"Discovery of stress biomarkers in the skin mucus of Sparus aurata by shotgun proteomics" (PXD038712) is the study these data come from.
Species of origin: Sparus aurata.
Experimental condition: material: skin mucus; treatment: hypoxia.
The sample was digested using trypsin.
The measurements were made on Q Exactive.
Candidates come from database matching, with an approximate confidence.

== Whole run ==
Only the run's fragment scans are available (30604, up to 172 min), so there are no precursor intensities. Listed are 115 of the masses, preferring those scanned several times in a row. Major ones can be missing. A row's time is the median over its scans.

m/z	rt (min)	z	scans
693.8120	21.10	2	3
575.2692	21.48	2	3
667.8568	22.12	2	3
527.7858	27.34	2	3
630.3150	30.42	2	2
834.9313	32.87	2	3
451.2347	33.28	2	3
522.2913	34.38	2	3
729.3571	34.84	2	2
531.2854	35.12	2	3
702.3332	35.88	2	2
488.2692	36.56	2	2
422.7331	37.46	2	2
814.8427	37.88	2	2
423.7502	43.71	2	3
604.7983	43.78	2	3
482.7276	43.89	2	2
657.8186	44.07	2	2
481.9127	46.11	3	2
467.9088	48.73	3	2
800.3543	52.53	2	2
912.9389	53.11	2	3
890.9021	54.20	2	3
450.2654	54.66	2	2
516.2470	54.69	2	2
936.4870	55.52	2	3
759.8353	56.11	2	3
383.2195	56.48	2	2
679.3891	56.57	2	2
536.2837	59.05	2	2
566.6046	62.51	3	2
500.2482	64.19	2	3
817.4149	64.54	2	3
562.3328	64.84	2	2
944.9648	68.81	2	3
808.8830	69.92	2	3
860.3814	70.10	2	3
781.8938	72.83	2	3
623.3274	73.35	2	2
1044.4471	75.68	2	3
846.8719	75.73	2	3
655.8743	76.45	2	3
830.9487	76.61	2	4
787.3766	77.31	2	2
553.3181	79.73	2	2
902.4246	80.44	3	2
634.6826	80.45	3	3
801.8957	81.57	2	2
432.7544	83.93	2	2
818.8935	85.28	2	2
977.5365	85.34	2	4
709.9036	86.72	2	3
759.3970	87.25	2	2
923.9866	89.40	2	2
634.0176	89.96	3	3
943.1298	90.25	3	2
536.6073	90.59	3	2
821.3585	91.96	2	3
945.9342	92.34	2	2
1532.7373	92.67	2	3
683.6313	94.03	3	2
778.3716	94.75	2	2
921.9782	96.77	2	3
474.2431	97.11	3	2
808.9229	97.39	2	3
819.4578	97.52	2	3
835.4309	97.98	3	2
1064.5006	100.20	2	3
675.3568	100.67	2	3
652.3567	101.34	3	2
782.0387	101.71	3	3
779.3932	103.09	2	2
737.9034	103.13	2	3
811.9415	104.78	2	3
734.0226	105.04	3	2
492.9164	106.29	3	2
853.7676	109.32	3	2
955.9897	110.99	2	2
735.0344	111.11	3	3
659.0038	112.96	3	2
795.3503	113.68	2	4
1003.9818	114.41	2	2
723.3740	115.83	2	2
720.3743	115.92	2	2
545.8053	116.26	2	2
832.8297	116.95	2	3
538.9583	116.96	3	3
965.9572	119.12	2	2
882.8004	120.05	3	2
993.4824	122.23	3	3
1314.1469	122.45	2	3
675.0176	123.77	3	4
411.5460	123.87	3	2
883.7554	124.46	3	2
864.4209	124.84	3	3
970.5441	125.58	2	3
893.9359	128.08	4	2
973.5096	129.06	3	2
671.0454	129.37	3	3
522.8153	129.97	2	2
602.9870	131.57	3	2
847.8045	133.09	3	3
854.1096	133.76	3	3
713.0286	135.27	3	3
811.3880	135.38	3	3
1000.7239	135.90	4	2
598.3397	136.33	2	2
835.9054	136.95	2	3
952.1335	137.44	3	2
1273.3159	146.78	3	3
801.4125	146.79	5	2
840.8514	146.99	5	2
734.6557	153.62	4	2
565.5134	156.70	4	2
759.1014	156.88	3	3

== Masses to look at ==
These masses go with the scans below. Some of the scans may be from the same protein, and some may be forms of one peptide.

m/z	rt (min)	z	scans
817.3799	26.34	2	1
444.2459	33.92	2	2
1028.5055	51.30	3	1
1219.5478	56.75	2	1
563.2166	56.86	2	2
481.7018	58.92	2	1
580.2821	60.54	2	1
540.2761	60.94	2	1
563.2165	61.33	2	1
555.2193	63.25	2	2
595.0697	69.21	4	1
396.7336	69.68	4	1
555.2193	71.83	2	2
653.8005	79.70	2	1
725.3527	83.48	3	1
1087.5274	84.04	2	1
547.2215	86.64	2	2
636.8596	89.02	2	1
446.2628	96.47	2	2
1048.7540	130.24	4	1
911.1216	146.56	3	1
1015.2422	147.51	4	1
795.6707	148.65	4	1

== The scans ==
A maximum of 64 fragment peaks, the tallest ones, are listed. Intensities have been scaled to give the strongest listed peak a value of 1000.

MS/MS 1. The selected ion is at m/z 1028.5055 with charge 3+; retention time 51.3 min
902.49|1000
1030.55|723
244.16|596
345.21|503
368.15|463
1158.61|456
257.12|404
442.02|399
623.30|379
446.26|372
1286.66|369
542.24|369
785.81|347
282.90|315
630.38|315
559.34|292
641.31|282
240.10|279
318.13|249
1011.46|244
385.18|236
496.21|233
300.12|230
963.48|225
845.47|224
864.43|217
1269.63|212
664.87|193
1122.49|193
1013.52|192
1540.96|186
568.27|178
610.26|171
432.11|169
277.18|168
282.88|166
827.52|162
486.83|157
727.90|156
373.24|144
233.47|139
Marked peaks: y2 244.16, y3 345.21, y4 446.26, y5 559.34, y6 630.38, y9 845.47, y10 902.49, y11 1030.55, y12 1158.61, y13 1286.66, y11-NH3 1013.52, b5-H2O 542.24, b6-H2O 641.31, internal-QQ 257.12, internal-SET-H2O 300.12, internal-SET 318.13, internal-QQQ 385.18
Putative peptide: ELSETVQQQQQQQNQQQQGGSAALTTPK [0.90]
Source protein: Protein kinase C binding protein 1, like (ZMYND8, A0A671VNG7)

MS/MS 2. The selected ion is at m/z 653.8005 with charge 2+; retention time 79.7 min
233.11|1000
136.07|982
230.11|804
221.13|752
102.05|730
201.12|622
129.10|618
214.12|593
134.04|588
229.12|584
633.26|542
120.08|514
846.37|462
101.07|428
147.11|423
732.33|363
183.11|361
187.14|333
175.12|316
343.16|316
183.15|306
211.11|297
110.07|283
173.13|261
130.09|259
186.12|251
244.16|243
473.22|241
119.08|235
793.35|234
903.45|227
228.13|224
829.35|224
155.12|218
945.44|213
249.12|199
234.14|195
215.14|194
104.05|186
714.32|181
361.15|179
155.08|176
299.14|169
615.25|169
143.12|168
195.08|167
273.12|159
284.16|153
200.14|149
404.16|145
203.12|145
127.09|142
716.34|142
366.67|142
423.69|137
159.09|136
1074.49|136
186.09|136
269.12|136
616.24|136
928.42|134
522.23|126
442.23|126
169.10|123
Marked peaks: y1 134.04, y2 233.11, b2 230.11, b3 361.15, b6 633.26, b7 732.33, b8 846.37, b9 945.44, b10 1074.49, b6-H2O 615.25, b6-NH3 616.24, b7-H2O 714.32, b8-NH3 829.35, b9-NH3 928.42, internal-SGQ 273.12, internal-NVE 343.16, internal-QMSG 404.16, internal-VNVE 442.23, Q immonium 101.07, E immonium 102.05, M immonium 104.05
Putative peptide: TQMSGQVNVEVD [0.99]
Source protein: Keratin, type I cytoskeletal 13-like (LOC115575999, A0A671WEC4) (or a close relative)

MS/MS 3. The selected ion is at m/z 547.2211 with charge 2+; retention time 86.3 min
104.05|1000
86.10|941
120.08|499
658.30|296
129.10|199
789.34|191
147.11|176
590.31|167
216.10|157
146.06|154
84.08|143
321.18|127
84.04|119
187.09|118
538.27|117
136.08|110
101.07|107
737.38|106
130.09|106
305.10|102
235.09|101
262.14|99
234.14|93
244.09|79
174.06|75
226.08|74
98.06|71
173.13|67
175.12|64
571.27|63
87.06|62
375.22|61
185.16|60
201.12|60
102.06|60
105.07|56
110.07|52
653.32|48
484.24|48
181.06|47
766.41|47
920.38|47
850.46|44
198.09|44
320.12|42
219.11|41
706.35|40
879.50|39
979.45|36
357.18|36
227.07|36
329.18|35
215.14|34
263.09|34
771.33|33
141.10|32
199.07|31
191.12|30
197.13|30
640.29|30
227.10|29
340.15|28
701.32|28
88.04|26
Marked peaks: y1 147.11, y2 234.14, y3 321.18, y4 484.24, y5 571.27, y6 658.30, y7 789.34, y8 920.38, b1 174.06, b2 305.10, y1-H2O 129.10, y1-NH3 130.09, y6-H2O 640.29, y7-H2O 771.33, a1 146.06, K-NH3 immonium 84.08, M immonium 104.05, Y immonium 136.08
Putative peptide: (ac)-MMMSSYSSK [0.99]
Source protein: Keratin, type I cytoskeletal 13-like (LOC115575999, A0A671WEC4) (or a close relative)
Likely interfering peptide: QDLFSQLDK, 2+, precursor 547.28. Ions: b2 244.09, y2 262.14, b3 357.18, y3 375.22, y5 590.31, y6 737.38, y7 850.46

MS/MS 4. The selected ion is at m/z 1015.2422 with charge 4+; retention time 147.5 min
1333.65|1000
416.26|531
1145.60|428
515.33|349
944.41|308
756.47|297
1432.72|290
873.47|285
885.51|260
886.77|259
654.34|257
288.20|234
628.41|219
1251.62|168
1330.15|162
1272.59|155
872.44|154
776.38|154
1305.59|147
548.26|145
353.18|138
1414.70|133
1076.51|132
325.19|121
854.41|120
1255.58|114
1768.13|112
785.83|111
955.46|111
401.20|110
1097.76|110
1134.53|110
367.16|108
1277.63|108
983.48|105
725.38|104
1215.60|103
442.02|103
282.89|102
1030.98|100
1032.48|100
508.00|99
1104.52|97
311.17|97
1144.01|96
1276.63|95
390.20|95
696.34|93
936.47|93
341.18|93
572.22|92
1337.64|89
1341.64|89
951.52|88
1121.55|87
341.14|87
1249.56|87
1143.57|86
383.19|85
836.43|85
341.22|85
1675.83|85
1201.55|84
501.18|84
Marked peaks: y2 288.20, y3 416.26, y4 515.33, y5 628.41, y6 756.47, y7 885.51, y9 1145.60, y10 1276.63, y11 1333.65, y12 1432.72, y16(2+) 983.48, b4 401.20, b9 872.44, b4-H2O 383.19, b7-H2O 654.34, b8-H2O 725.38, b10-H2O 955.46, internal-QLV 341.22, y10 13C 1277.63
Putative peptide: ASLEGTLAETQNR(cit)YGMQLAGYQNQVGMMEEQLVQLR [0.85]
Source protein: Keratin, type I cytoskeletal 13-like (LOC115575999, A0A671WEC4) (or a close relative)

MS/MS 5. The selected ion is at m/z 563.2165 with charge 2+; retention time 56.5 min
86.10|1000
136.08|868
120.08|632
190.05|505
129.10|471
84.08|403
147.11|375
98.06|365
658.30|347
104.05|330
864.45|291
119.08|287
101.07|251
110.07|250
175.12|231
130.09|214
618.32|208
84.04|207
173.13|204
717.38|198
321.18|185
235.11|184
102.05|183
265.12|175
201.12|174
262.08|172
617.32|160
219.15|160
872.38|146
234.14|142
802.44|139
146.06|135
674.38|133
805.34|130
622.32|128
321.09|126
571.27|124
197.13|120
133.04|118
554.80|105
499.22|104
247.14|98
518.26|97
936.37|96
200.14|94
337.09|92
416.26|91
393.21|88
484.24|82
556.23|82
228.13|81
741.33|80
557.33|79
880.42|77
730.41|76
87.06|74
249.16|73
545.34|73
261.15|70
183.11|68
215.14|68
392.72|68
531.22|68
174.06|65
Against scan 3, the neutral mass is about 31.99 Da heavier. Recurring here: that scan's y1, y2, y3, y4, y5 and y6.
Marked peaks: y1 147.11, y2 234.14, y3 321.18, y4 484.24, y5 571.27, y6 658.30, y7 805.34, y8 936.37, b1 190.05, b2 321.09, y1-H2O 129.10, y1-NH3 130.09, y7-CH4SO 741.33, y8-CH4SO 872.38, p-CH4SO(2+) 531.22, K-NH3 immonium 84.08, M immonium 104.05, Y immonium 136.08
Putative peptide: (ac)-M(ox)MM(ox)SSYSSK [0.95]
Source protein: Keratin, type I cytoskeletal 13-like (LOC115575999, A0A671WEC4) (or a close relative)
Likely interfering peptide: TC(cam)FVSDLQR, 2+, precursor 563.27. Ions: y1 175.12, b2 262.08, y3 416.26, y5 618.32, y6 717.38, y7 864.45

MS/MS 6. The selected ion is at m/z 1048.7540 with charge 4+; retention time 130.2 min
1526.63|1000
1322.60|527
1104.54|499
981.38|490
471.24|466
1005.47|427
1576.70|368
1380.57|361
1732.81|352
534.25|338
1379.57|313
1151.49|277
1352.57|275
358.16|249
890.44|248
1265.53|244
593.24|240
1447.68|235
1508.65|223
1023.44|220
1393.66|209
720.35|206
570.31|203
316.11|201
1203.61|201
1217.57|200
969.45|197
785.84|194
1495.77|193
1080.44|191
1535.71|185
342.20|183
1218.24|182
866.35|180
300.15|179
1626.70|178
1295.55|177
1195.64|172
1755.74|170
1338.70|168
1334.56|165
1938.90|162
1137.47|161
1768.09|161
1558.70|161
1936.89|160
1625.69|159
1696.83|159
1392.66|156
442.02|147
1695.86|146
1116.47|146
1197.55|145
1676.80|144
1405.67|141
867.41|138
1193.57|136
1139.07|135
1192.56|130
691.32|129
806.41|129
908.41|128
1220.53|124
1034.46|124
Marked peaks: nothing assigned
Putative peptide: no reliable match

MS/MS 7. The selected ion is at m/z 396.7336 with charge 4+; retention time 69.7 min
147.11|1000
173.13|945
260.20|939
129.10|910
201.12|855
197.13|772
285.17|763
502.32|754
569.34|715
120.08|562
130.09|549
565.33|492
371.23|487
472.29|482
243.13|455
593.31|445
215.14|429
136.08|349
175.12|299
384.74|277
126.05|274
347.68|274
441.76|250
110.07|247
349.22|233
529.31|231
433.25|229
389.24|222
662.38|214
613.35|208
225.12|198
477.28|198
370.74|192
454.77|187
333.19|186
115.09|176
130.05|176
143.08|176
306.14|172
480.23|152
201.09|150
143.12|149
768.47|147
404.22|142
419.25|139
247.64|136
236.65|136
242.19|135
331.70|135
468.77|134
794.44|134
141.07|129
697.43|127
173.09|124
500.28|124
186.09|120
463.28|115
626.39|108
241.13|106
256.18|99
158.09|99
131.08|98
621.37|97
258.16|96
Marked peaks: y1 147.11, y2 260.20, y3 389.24, y4 502.32, b2 256.18, b5 626.39, b6 697.43, b6(2+) 349.22, b7 768.47, b7(2+) 384.74, b8(2+) 441.76, b9(2+) 477.28, y1-H2O 129.10, y1-NH3 130.09, y2-H2O 242.19, y3-H2O 371.23, y5-H2O 613.35, b2-NH3(2+) 120.08, b8-NH3(2+) 433.25
Putative peptide: VRKLEAANAELELK [0.99]
Source protein: Keratin, type I cytoskeletal 13-like (LOC115575999, A0A671WEC4) (or a close relative)

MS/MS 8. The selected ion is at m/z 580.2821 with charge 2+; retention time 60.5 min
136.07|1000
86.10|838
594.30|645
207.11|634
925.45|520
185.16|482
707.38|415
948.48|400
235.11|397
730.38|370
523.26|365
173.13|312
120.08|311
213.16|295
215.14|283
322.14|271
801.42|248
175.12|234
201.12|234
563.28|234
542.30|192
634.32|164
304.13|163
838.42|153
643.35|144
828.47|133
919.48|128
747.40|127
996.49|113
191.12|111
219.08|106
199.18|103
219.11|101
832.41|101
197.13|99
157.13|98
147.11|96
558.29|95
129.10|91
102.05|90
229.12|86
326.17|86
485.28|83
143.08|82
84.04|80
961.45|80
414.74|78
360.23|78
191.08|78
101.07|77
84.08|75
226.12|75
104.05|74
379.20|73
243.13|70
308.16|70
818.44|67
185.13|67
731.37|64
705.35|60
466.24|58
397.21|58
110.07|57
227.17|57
Marked peaks: y1 175.12, y3 466.24, y4 523.26, y5 594.30, y6 707.38, y7 838.42, y8 925.45, y9 996.49, b2 235.11, b3 322.14, b3-H2O 304.13, a2 207.11, internal-LA-CO 157.13, internal-LA 185.13, internal-SM-CO 191.08, internal-SM 219.08, Q-NH3 immonium 84.04, L/I immonium 86.10, Q immonium 101.07, M immonium 104.05, Y immonium 136.07
Putative peptide: YASMLAGYQR [0.65]; or YSAMLAGYQR [0.10]
Likely interfering peptide: LVFASTGPVNR, 2+, precursor 580.82. Ions: b2 213.16, b3 360.23, y4 485.28, y5 542.30, y6 643.35, y7 730.38, y8 801.42, y9 948.48

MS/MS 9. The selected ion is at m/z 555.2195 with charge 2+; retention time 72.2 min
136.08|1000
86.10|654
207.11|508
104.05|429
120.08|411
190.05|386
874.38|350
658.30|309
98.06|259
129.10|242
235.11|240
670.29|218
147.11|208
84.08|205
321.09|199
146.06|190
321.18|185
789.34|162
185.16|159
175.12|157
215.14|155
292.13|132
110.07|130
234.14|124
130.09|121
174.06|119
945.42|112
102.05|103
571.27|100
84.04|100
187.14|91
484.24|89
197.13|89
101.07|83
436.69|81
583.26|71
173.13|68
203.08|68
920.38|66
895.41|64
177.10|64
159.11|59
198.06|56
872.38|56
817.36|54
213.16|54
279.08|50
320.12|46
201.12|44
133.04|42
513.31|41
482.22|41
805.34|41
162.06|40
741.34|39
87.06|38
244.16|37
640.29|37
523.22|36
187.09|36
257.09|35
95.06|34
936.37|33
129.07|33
Compared with scan 5, the neutral mass is about 15.99 Da lighter. The peaks in common include that scan's b1, b2, y1, y2, y3, y4, y5 and y6. Shifted by that mass: that scan's y7 to 789.34, y8 to 920.38.
Marked peaks: y1 147.11, y2 234.14, y3 321.18, y4 484.24, y5 571.27, y6 658.30, y7 789.34, y8 920.38, b1 190.05, b2 321.09, y1-H2O 129.10, y1-NH3 130.09, y6-H2O 640.29, b2-CH4SO 257.09, a1 162.06, p-CH4SO(2+) 523.22, K-NH3 immonium 84.08, M immonium 104.05, Y immonium 136.08
Putative peptide: (ac)-M(ox)MMSSYSSK [0.80]; or (ac)-MM(ox)MSSYSSK [0.20]
Source protein: Keratin, type I cytoskeletal 13-like (LOC115575999, A0A671WEC4) (or a close relative)
Likely interfering peptide: YAGFSTC(cam)FR, 2+, precursor 554.75. Ions: y1 175.12, b2 235.11, b3 292.13, y3 482.22, y4 583.26, y5 670.29, y6 817.36, y7 874.38, y8 945.42

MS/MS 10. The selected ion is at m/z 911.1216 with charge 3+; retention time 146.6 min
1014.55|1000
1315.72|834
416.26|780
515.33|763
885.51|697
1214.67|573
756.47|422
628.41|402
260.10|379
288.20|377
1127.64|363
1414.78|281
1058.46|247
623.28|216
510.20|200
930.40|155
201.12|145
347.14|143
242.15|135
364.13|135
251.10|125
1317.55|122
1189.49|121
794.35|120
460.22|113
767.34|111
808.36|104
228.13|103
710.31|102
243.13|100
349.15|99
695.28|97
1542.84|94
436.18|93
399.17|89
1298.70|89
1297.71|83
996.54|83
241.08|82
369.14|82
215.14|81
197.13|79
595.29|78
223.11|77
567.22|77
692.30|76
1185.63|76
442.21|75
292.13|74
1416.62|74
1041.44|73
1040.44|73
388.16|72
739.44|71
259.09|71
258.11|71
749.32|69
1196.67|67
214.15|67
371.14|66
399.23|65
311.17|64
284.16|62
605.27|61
Marked peaks: y2 288.20, y3 416.26, y4 515.33, y5 628.41, y6 756.47, y7 885.51, y8 1014.55, y9 1127.64, y10 1214.67, y11 1315.72, y12 1414.78, y13 1542.84, b2 251.10, b4 510.20, b5 623.28, b6 710.31, b7 767.34, b8 930.40, b9 1058.46, b10 1189.49, b11 1317.55, b12 1416.62, y3-NH3 399.23, y6-NH3 739.44, y8-H2O 996.54, y10-H2O 1196.67, y11-H2O 1297.71, b3-H2O 364.13, b5-H2O 605.27, b6-H2O 692.30, b7-H2O 749.32, b9-H2O 1040.44, b9-NH3 1041.44, a2 223.11, a5 595.29, internal-LS 201.12, internal-QL-CO 214.15, internal-LE-CO 215.14, internal-QV 228.13, internal-EE-H2O 241.08, internal-QL 242.15, internal-LE 243.13, internal-EQ 258.11, internal-EE 259.09, internal-MQ 260.10, internal-YQ 292.13, internal-SMQ 347.14, internal-GYQ 349.15, internal-QMQ 388.16, internal-SGYQ 436.18, internal-SMQL 460.22, y11-H2O 13C 1298.70
Putative peptide: YSMQLSGYQMQVTSLEEQLVQLR [0.99]
Source protein: a variant or close relative of Keratin, type I cytoskeletal 13-like (LOC115575999, A0A671WEC4)

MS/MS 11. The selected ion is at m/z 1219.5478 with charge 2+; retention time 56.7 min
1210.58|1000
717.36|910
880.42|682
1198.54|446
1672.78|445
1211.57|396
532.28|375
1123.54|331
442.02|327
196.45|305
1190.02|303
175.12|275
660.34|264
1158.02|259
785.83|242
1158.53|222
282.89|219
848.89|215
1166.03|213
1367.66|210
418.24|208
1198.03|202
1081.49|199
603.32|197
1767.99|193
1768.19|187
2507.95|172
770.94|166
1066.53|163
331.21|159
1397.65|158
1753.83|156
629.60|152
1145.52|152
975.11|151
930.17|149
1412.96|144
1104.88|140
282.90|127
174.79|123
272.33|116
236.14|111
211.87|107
Marked peaks: y1 175.12, y3 331.21, y4 418.24, y6 532.28, y7 603.32, y8 660.34, y9 717.36, y10 880.42, y12 1066.53, y13 1123.54, y14 1210.58, y26-H2O(2+) 1166.03
Putative peptide: SM(ox)SSGGYGGGGRRSGSVYGGAGGSGVR with an M+2 precursor [0.90]
Source protein: Keratin, type I cytoskeletal 13-like (LOC115575999, A0A671WEC4) (or a close relative)

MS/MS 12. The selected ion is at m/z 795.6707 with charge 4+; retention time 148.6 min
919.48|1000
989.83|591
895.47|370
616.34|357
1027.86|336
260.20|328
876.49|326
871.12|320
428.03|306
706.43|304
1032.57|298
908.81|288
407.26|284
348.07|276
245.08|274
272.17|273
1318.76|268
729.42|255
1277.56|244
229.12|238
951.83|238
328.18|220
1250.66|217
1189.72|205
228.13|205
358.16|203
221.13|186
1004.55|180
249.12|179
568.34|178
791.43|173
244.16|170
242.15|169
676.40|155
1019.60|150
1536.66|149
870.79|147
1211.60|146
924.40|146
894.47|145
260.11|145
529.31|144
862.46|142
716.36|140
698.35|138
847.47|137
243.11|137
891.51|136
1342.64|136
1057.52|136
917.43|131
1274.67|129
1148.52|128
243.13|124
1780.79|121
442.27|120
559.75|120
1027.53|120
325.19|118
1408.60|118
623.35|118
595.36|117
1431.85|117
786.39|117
Marked peaks: y2 260.20, y3 407.26, y7 891.51, y8 1019.60, y10 1189.72, y10(2+) 595.36, y11 1318.76, y12 1431.85, y22(3+) 870.79, y25(3+) 989.83, y26(3+) 1027.53, b3 328.18, internal-LDE 358.16, y22(3+) 13C 871.12, y26(3+) 13C 1027.86
Putative peptide: VLDELTMSRSDLEMQIEGLKEELIFLK [0.90]
Source protein: Keratin, type I cytoskeletal 13-like (LOC115575999, A0A671WEC4) (or a close relative)

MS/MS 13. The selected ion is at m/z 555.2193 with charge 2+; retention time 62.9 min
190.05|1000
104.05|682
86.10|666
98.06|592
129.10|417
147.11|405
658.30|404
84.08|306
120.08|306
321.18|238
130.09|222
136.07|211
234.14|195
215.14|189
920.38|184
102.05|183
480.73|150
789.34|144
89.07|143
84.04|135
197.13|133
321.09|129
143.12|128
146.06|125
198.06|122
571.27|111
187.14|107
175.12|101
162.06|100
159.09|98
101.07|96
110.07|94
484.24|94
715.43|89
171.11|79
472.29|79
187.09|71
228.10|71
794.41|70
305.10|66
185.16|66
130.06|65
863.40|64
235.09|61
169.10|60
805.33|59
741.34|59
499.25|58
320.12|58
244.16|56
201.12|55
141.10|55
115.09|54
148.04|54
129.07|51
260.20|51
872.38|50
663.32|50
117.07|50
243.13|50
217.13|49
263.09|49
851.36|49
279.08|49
Relative to scan 5, this peptide measures about 15.99 Da lighter. The peaks in common include scan 5's b1, b2, y1, y2, y3, y4, y5 and y6. Moved by the same mass: scan 5's y7 to 789.34, y8 to 920.38.
Marked peaks: y1 147.11, y2 234.14, y3 321.18, y4 484.24, y5 571.27, y6 658.30, y7 789.34, y8 920.38, b1 190.05, b2 321.09, y1-H2O 129.10, y1-NH3 130.09, a1 162.06, internal-MM-CO 235.09, internal-MM 263.09, K-NH3 immonium 84.08, M immonium 104.05, Y immonium 136.07
Putative peptide: (ac)-M(ox)MMSSYSSK [0.99]
Source protein: Keratin, type I cytoskeletal 13-like (LOC115575999, A0A671WEC4) (or a close relative)

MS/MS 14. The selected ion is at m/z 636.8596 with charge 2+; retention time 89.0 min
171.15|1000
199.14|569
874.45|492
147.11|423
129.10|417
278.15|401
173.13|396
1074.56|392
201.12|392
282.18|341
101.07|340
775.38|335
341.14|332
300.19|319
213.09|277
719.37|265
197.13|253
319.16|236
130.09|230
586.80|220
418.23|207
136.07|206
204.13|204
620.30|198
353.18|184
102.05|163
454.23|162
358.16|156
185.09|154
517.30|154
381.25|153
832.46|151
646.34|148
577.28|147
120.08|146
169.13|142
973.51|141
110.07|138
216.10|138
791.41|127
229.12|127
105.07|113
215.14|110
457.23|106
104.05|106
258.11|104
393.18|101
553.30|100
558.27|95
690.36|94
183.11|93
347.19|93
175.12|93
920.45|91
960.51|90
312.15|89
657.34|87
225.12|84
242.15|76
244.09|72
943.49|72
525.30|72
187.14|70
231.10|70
Marked peaks: y1 147.11, y2 204.13, y3 319.16, y4 418.23, y5 517.30, y6 646.34, y7 775.38, y8 874.45, y9 973.51, y10 1074.56, b2 199.14, b3 300.19, y1-H2O 129.10, y1-NH3 130.09, b3-H2O 282.18, b4-H2O 381.25, a2 171.15, internal-VT-CO 173.13, internal-VT-H2O 183.11, internal-VT 201.12, internal-VE 229.12, internal-VEE 358.16, internal-VVEE 457.23, E immonium 102.05
Putative peptide: VVTVVEEVVDGK [0.90]
Source protein: a variant or close relative of Keratin, type I cytoskeletal 13-like (LOC115575999, A0A671WEC4)
Likely interfering peptide: VPDQLVNLDMK, 2+, precursor 636.34. Ions: b2 197.13, y2 278.15, b3 312.15, y3 393.18, b5 553.30, y5 620.30, y6 719.37, y7 832.46, y8 960.51

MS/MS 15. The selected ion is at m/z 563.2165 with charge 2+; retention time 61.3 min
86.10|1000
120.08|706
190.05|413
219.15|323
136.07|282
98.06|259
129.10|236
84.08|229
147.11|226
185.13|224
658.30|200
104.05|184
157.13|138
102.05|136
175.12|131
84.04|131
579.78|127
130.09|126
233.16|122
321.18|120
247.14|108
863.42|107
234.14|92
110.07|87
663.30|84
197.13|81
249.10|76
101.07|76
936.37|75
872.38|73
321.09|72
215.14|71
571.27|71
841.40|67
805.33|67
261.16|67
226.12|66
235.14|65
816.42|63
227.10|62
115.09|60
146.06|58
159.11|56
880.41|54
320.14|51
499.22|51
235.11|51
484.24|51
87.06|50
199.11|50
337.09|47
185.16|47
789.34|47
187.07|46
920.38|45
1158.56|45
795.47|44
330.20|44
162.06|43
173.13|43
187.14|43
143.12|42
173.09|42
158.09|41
The same precursor as scan 5, but 5 min later. Recurring here: that scan's y1, y2, y3, y4, y5, y6, y7 and y8.
Marked peaks: y1 147.11, y2 234.14, y3 321.18, y4 484.24, y5 571.27, y6 658.30, y7 805.33, y8 936.37, b1 190.05, b2 321.09, y1-H2O 129.10, y1-NH3 130.09, y8-CH4SO 872.38, a1 162.06, K-NH3 immonium 84.08, M immonium 104.05, Y immonium 136.07
Putative peptide: (ac)-M(ox)MM(ox)SSYSSK [0.55]; or (ac)-M(ox)M(ox)MSSYSSK [0.45]
Source protein: Keratin, type I cytoskeletal 13-like (LOC115575999, A0A671WEC4) (or a close relative)

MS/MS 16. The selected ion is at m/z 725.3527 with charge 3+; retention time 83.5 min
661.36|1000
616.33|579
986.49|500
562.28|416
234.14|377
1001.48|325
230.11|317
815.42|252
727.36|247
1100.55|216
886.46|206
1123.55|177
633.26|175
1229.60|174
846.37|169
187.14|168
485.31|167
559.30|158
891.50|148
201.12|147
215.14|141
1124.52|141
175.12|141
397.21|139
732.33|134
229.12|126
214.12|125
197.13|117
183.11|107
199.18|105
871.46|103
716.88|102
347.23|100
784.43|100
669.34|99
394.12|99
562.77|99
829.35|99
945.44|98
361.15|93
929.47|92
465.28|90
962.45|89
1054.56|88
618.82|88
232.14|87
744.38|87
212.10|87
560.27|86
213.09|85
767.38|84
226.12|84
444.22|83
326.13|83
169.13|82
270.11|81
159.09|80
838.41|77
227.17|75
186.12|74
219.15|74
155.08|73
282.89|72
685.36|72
Against scan 2, the neutral mass is about 867.45 Da heavier. Shared peaks include scan 2's b2, b3, b6, b7, b8 and b9. Shifted by that mass: that scan's y1 to 1001.48 (y10 here), y2 to 1100.55 (y11 here).
Marked peaks: y2 234.14, y3 347.23, y5 559.30, y6 616.33, y7 744.38, y8 815.42, y9 886.46, y10 1001.48, y11 1100.55, y12 1229.60, b2 230.11, b3 361.15, b6 633.26, b7 732.33, b8 846.37, b9 945.44, y7-NH3 727.36, b2-H2O 212.10, b2-NH3 213.09, b8-NH3 829.35, internal-GPD 270.11
Putative peptide: TQMSGQVNVEVDAAQGPDLSK [0.99]
Source protein: Keratin, type I cytoskeletal 13-like (LOC115575999, A0A671WEC4) (or a close relative)

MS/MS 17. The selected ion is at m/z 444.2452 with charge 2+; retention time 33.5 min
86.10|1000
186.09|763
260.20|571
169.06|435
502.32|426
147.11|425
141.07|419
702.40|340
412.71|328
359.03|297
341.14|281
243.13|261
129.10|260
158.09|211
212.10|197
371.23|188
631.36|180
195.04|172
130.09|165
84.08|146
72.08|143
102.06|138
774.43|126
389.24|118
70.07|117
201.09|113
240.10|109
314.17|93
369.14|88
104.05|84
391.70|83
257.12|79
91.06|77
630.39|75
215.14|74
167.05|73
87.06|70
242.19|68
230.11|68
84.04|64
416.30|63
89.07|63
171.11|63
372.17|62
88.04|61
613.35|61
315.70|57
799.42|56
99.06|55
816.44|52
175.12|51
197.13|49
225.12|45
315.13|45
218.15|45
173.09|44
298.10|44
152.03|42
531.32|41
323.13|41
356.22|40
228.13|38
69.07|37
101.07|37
Relative to scan 7, this peptide measures about 696.43 Da lighter. Shared peaks include that scan's y1, y2, y3 and y4.
Marked peaks: y1 147.11, y2 260.20, y3 389.24, y4 502.32, y5 631.36, y6 702.40, y7 816.44, b2 186.09, b3 257.12, y1-H2O 129.10, y1-NH3 130.09, y2-H2O 242.19, y3-H2O 371.23, y5-H2O 613.35, y7-NH3 799.42, b2-NH3 169.06, b3-NH3 240.10, b4-NH3 369.14, a2 158.09, internal-AE-CO 173.09, internal-AE 201.09, internal-EL-CO 215.14, internal-EL-H2O 225.12, internal-EL 243.13, internal-AEL 314.17, internal-NAE 315.13, internal-LEL 356.22, internal-ELE 372.17, E-H2O immonium 84.04, K-NH3 immonium 84.08, L/I immonium 86.10, N immonium 87.06, E immonium 102.06
Putative peptide: ANAELELK [0.99]
Source protein: Keratin, type I cytoskeletal 13-like (LOC115575999, A0A671WEC4) (or a close relative)

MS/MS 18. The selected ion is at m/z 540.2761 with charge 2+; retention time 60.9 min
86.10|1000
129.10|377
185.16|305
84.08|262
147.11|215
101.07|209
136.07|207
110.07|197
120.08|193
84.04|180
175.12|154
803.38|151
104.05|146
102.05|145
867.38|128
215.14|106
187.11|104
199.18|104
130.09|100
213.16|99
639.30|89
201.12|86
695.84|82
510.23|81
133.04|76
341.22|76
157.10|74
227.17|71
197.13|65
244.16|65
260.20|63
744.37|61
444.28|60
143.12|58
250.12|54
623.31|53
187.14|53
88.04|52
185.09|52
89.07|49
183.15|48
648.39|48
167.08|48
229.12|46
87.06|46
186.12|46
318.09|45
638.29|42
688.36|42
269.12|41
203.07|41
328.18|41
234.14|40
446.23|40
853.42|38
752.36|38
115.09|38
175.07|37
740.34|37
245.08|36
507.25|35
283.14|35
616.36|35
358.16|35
Marked peaks: y1 175.12, y4 510.23, y5 623.31, y6 752.36, y7 867.38, b2 213.16, b3 328.18, y4-CH4SO 446.23, y6-CH4SO 688.36, y7-CH4SO 803.38, a2 185.16, internal-LDE 358.16, E-H2O immonium 84.04, L/I immonium 86.10, D immonium 88.04, E immonium 102.05, M immonium 104.05
Putative peptide: VLDELTM(ox)SR [0.99]
Source protein: Keratin, type I cytoskeletal 13-like (LOC115575999, A0A671WEC4) (or a close relative)

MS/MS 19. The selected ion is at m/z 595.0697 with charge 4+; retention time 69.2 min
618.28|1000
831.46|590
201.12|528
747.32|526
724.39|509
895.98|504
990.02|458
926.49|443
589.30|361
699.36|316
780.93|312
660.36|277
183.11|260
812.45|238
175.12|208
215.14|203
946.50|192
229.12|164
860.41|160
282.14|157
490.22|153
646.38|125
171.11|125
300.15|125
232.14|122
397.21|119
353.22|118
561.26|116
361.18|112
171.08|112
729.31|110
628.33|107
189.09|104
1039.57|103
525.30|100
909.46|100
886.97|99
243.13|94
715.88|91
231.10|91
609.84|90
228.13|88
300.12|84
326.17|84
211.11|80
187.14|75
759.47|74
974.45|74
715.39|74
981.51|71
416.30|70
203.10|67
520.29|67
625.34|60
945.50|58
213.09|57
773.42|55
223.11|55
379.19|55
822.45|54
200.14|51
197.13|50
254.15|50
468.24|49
Marked peaks: y1 175.12, y3 416.30, y5 646.38, y6 759.47, y10(2+) 609.84, y11(2+) 660.36, y12(2+) 724.39, y13(2+) 780.93, y14(2+) 831.46, y15(2+) 895.98, y16(2+) 946.50, y17(2+) 990.02, b2 229.12, b3 300.15, y3-NH3(2+) 200.14, y12-H2O(2+) 715.39, y12-NH3(2+) 715.88, y14-H2O(2+) 822.45, y15-H2O(2+) 886.97, y17-NH3(2+) 981.51, b2-H2O 211.11, b3-H2O 282.14, b5-H2O 468.24, a2 201.12, internal-ST-H2O 171.08, internal-VA 171.11, internal-TL-CO 187.14, internal-ST 189.09, internal-TL-H2O 197.13, internal-TE-CO 203.10, internal-TE-H2O 213.09, internal-TL 215.14, internal-TE 231.10, internal-EI 243.13
Putative peptide: EVAVSTETLQTSRSEITEIKR [0.99]
Source protein: Keratin, type I cytoskeletal 13-like (LOC115575999, A0A671WEC4) (or a close relative)
Likely interfering peptide: KLEQEALNLEGAEEGR, 3+, precursor 595.97. Ions: y2 232.14, y3 361.18, y4 490.22, y5 561.26, y6 618.28, b5 628.33, b6 699.36, y7 747.32, b7 812.45, y8 860.41, b8 926.49, y9 974.45, b9 1039.57

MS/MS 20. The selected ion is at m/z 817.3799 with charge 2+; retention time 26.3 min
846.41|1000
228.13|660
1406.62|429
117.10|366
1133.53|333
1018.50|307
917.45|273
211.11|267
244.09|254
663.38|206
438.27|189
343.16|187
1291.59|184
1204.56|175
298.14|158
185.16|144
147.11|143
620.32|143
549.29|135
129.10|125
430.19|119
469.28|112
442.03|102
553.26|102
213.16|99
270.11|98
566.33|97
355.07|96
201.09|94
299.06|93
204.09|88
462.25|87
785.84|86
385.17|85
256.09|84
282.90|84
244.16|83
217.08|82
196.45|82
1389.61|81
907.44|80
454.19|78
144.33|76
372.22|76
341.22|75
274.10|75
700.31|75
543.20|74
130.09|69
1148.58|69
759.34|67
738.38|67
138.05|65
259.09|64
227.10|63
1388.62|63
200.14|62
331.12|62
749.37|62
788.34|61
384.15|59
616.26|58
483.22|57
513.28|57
Marked peaks: y1 147.11, y4 462.25, y5 549.29, y6 620.32, y7 749.37, y8 846.41, y9 917.45, y10 1018.50, y11 1133.53, y12 1204.56, y13 1291.59, y14 1406.62, b2 228.13, b3 343.16, b4 430.19, b6 616.26, b8 788.34, y1-H2O 129.10, y1-NH3 130.09, y14-H2O 1388.62, y14-NH3 1389.61, b2-NH3 211.11, b5-H2O 483.22, a2 200.14, internal-EA 201.09, internal-DT 217.08, internal-PE 227.10, internal-QD 244.09, internal-DSA-H2O 256.09, internal-DSA 274.10, internal-APE 298.14, internal-QDS 331.12, internal-DTAP 385.17
Putative peptide: VQDSADTAPEASSVEK [0.99]
Source protein: PHD finger protein 21A (PHF21A, A0A671TL48)

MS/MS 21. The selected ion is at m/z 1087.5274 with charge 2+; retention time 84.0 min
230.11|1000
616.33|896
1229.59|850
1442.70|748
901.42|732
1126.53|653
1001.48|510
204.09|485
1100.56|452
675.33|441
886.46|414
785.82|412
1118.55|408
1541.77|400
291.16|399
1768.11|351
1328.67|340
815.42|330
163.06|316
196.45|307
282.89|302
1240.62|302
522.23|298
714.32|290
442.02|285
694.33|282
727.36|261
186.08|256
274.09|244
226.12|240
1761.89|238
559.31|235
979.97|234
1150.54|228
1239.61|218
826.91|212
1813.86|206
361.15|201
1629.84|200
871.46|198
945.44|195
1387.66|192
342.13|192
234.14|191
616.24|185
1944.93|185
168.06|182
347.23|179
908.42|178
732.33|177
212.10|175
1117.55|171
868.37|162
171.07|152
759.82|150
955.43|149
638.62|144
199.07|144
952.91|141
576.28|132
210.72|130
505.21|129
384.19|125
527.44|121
Same neutral mass as scan 16, in a different charge state. Shared peaks include scan 16's y3, y5, y6, y8, y9, y10, y11 and y12.
Marked peaks: y2 234.14, y3 347.23, y5 559.31, y6 616.33, y8 815.42, y9 886.46, y10 1001.48, y11 1100.56, y12 1229.59, y13 1328.67, y14 1442.70, y15 1541.77, y18 1813.86, y19 1944.93, b2 230.11, b3 361.15, b5 505.21, b7 732.33, b9 945.44, y7-NH3 727.36, y16-NH3(2+) 826.91, b2-H2O 212.10, b6-NH3 616.24, b7-H2O 714.32
Putative peptide: TQMSGQVNVEVDAAQGPDLSK [0.99]
Source protein: Keratin, type I cytoskeletal 13-like (LOC115575999, A0A671WEC4) (or a close relative)

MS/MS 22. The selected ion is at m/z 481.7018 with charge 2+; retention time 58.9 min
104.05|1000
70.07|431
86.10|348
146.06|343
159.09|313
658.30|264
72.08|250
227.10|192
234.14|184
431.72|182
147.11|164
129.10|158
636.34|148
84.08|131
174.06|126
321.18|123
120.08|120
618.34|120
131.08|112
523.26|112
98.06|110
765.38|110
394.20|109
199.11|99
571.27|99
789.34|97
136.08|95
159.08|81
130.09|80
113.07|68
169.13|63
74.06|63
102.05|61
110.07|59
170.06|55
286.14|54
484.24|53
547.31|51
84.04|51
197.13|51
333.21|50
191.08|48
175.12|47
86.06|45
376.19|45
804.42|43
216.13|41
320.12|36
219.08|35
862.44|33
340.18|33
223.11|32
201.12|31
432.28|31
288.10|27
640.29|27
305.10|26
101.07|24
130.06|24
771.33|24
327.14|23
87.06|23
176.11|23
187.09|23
Against scan 3, this peptide measures about 131.04 Da lighter. The peaks in common include that scan's b2, y1, y2, y3, y4, y5, y6 and y7.
Marked peaks: y1 147.11, y2 234.14, y3 321.18, y4 484.24, y5 571.27, y5(2+) 286.14, y6 658.30, y7 789.34, b1 174.06, b2 305.10, y1-H2O 129.10, y1-NH3 130.09, y2-H2O 216.13, y6-H2O 640.29, y7-H2O 771.33, a1 146.06, K-NH3 immonium 84.08, M immonium 104.05, Y immonium 136.08
Putative peptide: (ac)-MMSSYSSK [0.99]
Source protein: Keratin, type I cytoskeletal 13-like (LOC115575999, A0A671WEC4) (or a close relative)
Likely interfering peptide: VPEIFSNR, 2+, precursor 481.26. Ions: y1 175.12, b2 197.13, y3 376.19, y4 523.26, y5 636.34, y6 765.38, y7 862.44

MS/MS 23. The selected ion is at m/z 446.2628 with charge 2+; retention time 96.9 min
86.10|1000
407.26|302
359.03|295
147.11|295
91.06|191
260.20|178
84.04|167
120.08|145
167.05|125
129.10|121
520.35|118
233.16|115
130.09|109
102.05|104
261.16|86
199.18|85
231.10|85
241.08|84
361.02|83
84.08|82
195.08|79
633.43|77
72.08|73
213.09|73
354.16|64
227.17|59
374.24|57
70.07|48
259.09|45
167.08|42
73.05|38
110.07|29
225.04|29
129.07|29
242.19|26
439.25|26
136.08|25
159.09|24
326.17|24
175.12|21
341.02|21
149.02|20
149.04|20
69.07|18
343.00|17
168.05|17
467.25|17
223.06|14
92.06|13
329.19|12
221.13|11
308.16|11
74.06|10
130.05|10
Marked peaks: y1 147.11, y2 260.20, y3 407.26, y4 520.35, y5 633.43, b2 259.09, y1-H2O 129.10, y1-NH3 130.09, y2-H2O 242.19, b2-H2O 241.08, b3-H2O 354.16, b4-H2O 467.25, a1 102.05, a2 231.10, internal-LI-CO 199.18, internal-LI 227.17, internal-IF-CO 233.16, internal-IF 261.16, internal-LIF 374.24, E-H2O immonium 84.04, K-NH3 immonium 84.08, L/I immonium 86.10, F immonium 120.08
Putative peptide: EELIFLK [0.99]
Source protein: Keratin, type I cytoskeletal 13-like (LOC115575999, A0A671WEC4) (or a close relative)

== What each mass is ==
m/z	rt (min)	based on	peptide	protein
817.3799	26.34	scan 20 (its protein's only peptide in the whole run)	VQDSADTAPEASSVEK	PHF21A (rests on one peptide)
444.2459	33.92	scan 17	ANAELELK	Keratin, type I cytoskeletal 13-like (A0A671WEC4) (or a close relative)
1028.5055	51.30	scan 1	ELSETVQQQQQQQNQQQQGGSAALTTPK	ZMYND8
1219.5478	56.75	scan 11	SM(ox)SSGGYGGGGRRSGSVYGGAGGSGVR with an M+2 precursor	Keratin, type I cytoskeletal 13-like (A0A671WEC4) (or a close relative)
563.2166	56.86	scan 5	(ac)-M(ox)MM(ox)SSYSSK	Keratin, type I cytoskeletal 13-like (A0A671WEC4) (or a close relative)
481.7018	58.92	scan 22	(ac)-MMSSYSSK	Keratin, type I cytoskeletal 13-like (A0A671WEC4) (or a close relative)
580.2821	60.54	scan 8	YASMLAGYQR (uncertain)	-
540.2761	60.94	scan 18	VLDELTM(ox)SR	Keratin, type I cytoskeletal 13-like (A0A671WEC4) (or a close relative)
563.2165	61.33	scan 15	(ac)-M(ox)MM(ox)SSYSSK (site uncertain)	Keratin, type I cytoskeletal 13-like (A0A671WEC4) (or a close relative)
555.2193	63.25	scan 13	(ac)-M(ox)MMSSYSSK	Keratin, type I cytoskeletal 13-like (A0A671WEC4) (or a close relative)
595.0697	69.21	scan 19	EVAVSTETLQTSRSEITEIKR	Keratin, type I cytoskeletal 13-like (A0A671WEC4) (or a close relative)
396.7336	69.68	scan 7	VRKLEAANAELELK	Keratin, type I cytoskeletal 13-like (A0A671WEC4) (or a close relative)
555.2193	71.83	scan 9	(ac)-M(ox)MMSSYSSK (site uncertain)	Keratin, type I cytoskeletal 13-like (A0A671WEC4) (or a close relative)
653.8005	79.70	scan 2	TQMSGQVNVEVD	Keratin, type I cytoskeletal 13-like (A0A671WEC4) (or a close relative)
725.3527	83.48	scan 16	TQMSGQVNVEVDAAQGPDLSK	Keratin, type I cytoskeletal 13-like (A0A671WEC4) (or a close relative)
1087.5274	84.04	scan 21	TQMSGQVNVEVDAAQGPDLSK	Keratin, type I cytoskeletal 13-like (A0A671WEC4) (or a close relative)
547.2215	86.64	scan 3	(ac)-MMMSSYSSK	Keratin, type I cytoskeletal 13-like (A0A671WEC4) (or a close relative)
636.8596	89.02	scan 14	VVTVVEEVVDGK	a variant or close relative of Keratin, type I cytoskeletal 13-like (A0A671WEC4)
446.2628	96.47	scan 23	EELIFLK	Keratin, type I cytoskeletal 13-like (A0A671WEC4) (or a close relative)
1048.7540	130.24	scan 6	no label	-
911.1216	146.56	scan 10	YSMQLSGYQMQVTSLEEQLVQLR	a variant or close relative of Keratin, type I cytoskeletal 13-like (A0A671WEC4)
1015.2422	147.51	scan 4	ASLEGTLAETQNR(cit)YGMQLAGYQNQVGMMEEQLVQLR	Keratin, type I cytoskeletal 13-like (A0A671WEC4) (or a close relative)
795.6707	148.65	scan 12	VLDELTMSRSDLEMQIEGLKEELIFLK	Keratin, type I cytoskeletal 13-like (A0A671WEC4) (or a close relative)

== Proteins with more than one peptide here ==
- Scans 2, 3, 4, 5, 7, 9, 10, 11, 12, 13, 14, 15, 16, 17, 18, 19, 21, 22 and 23: 14 peptides of Keratin, type I cytoskeletal 13-like (LOC115575999, A0A671WEC4) or of its close relatives.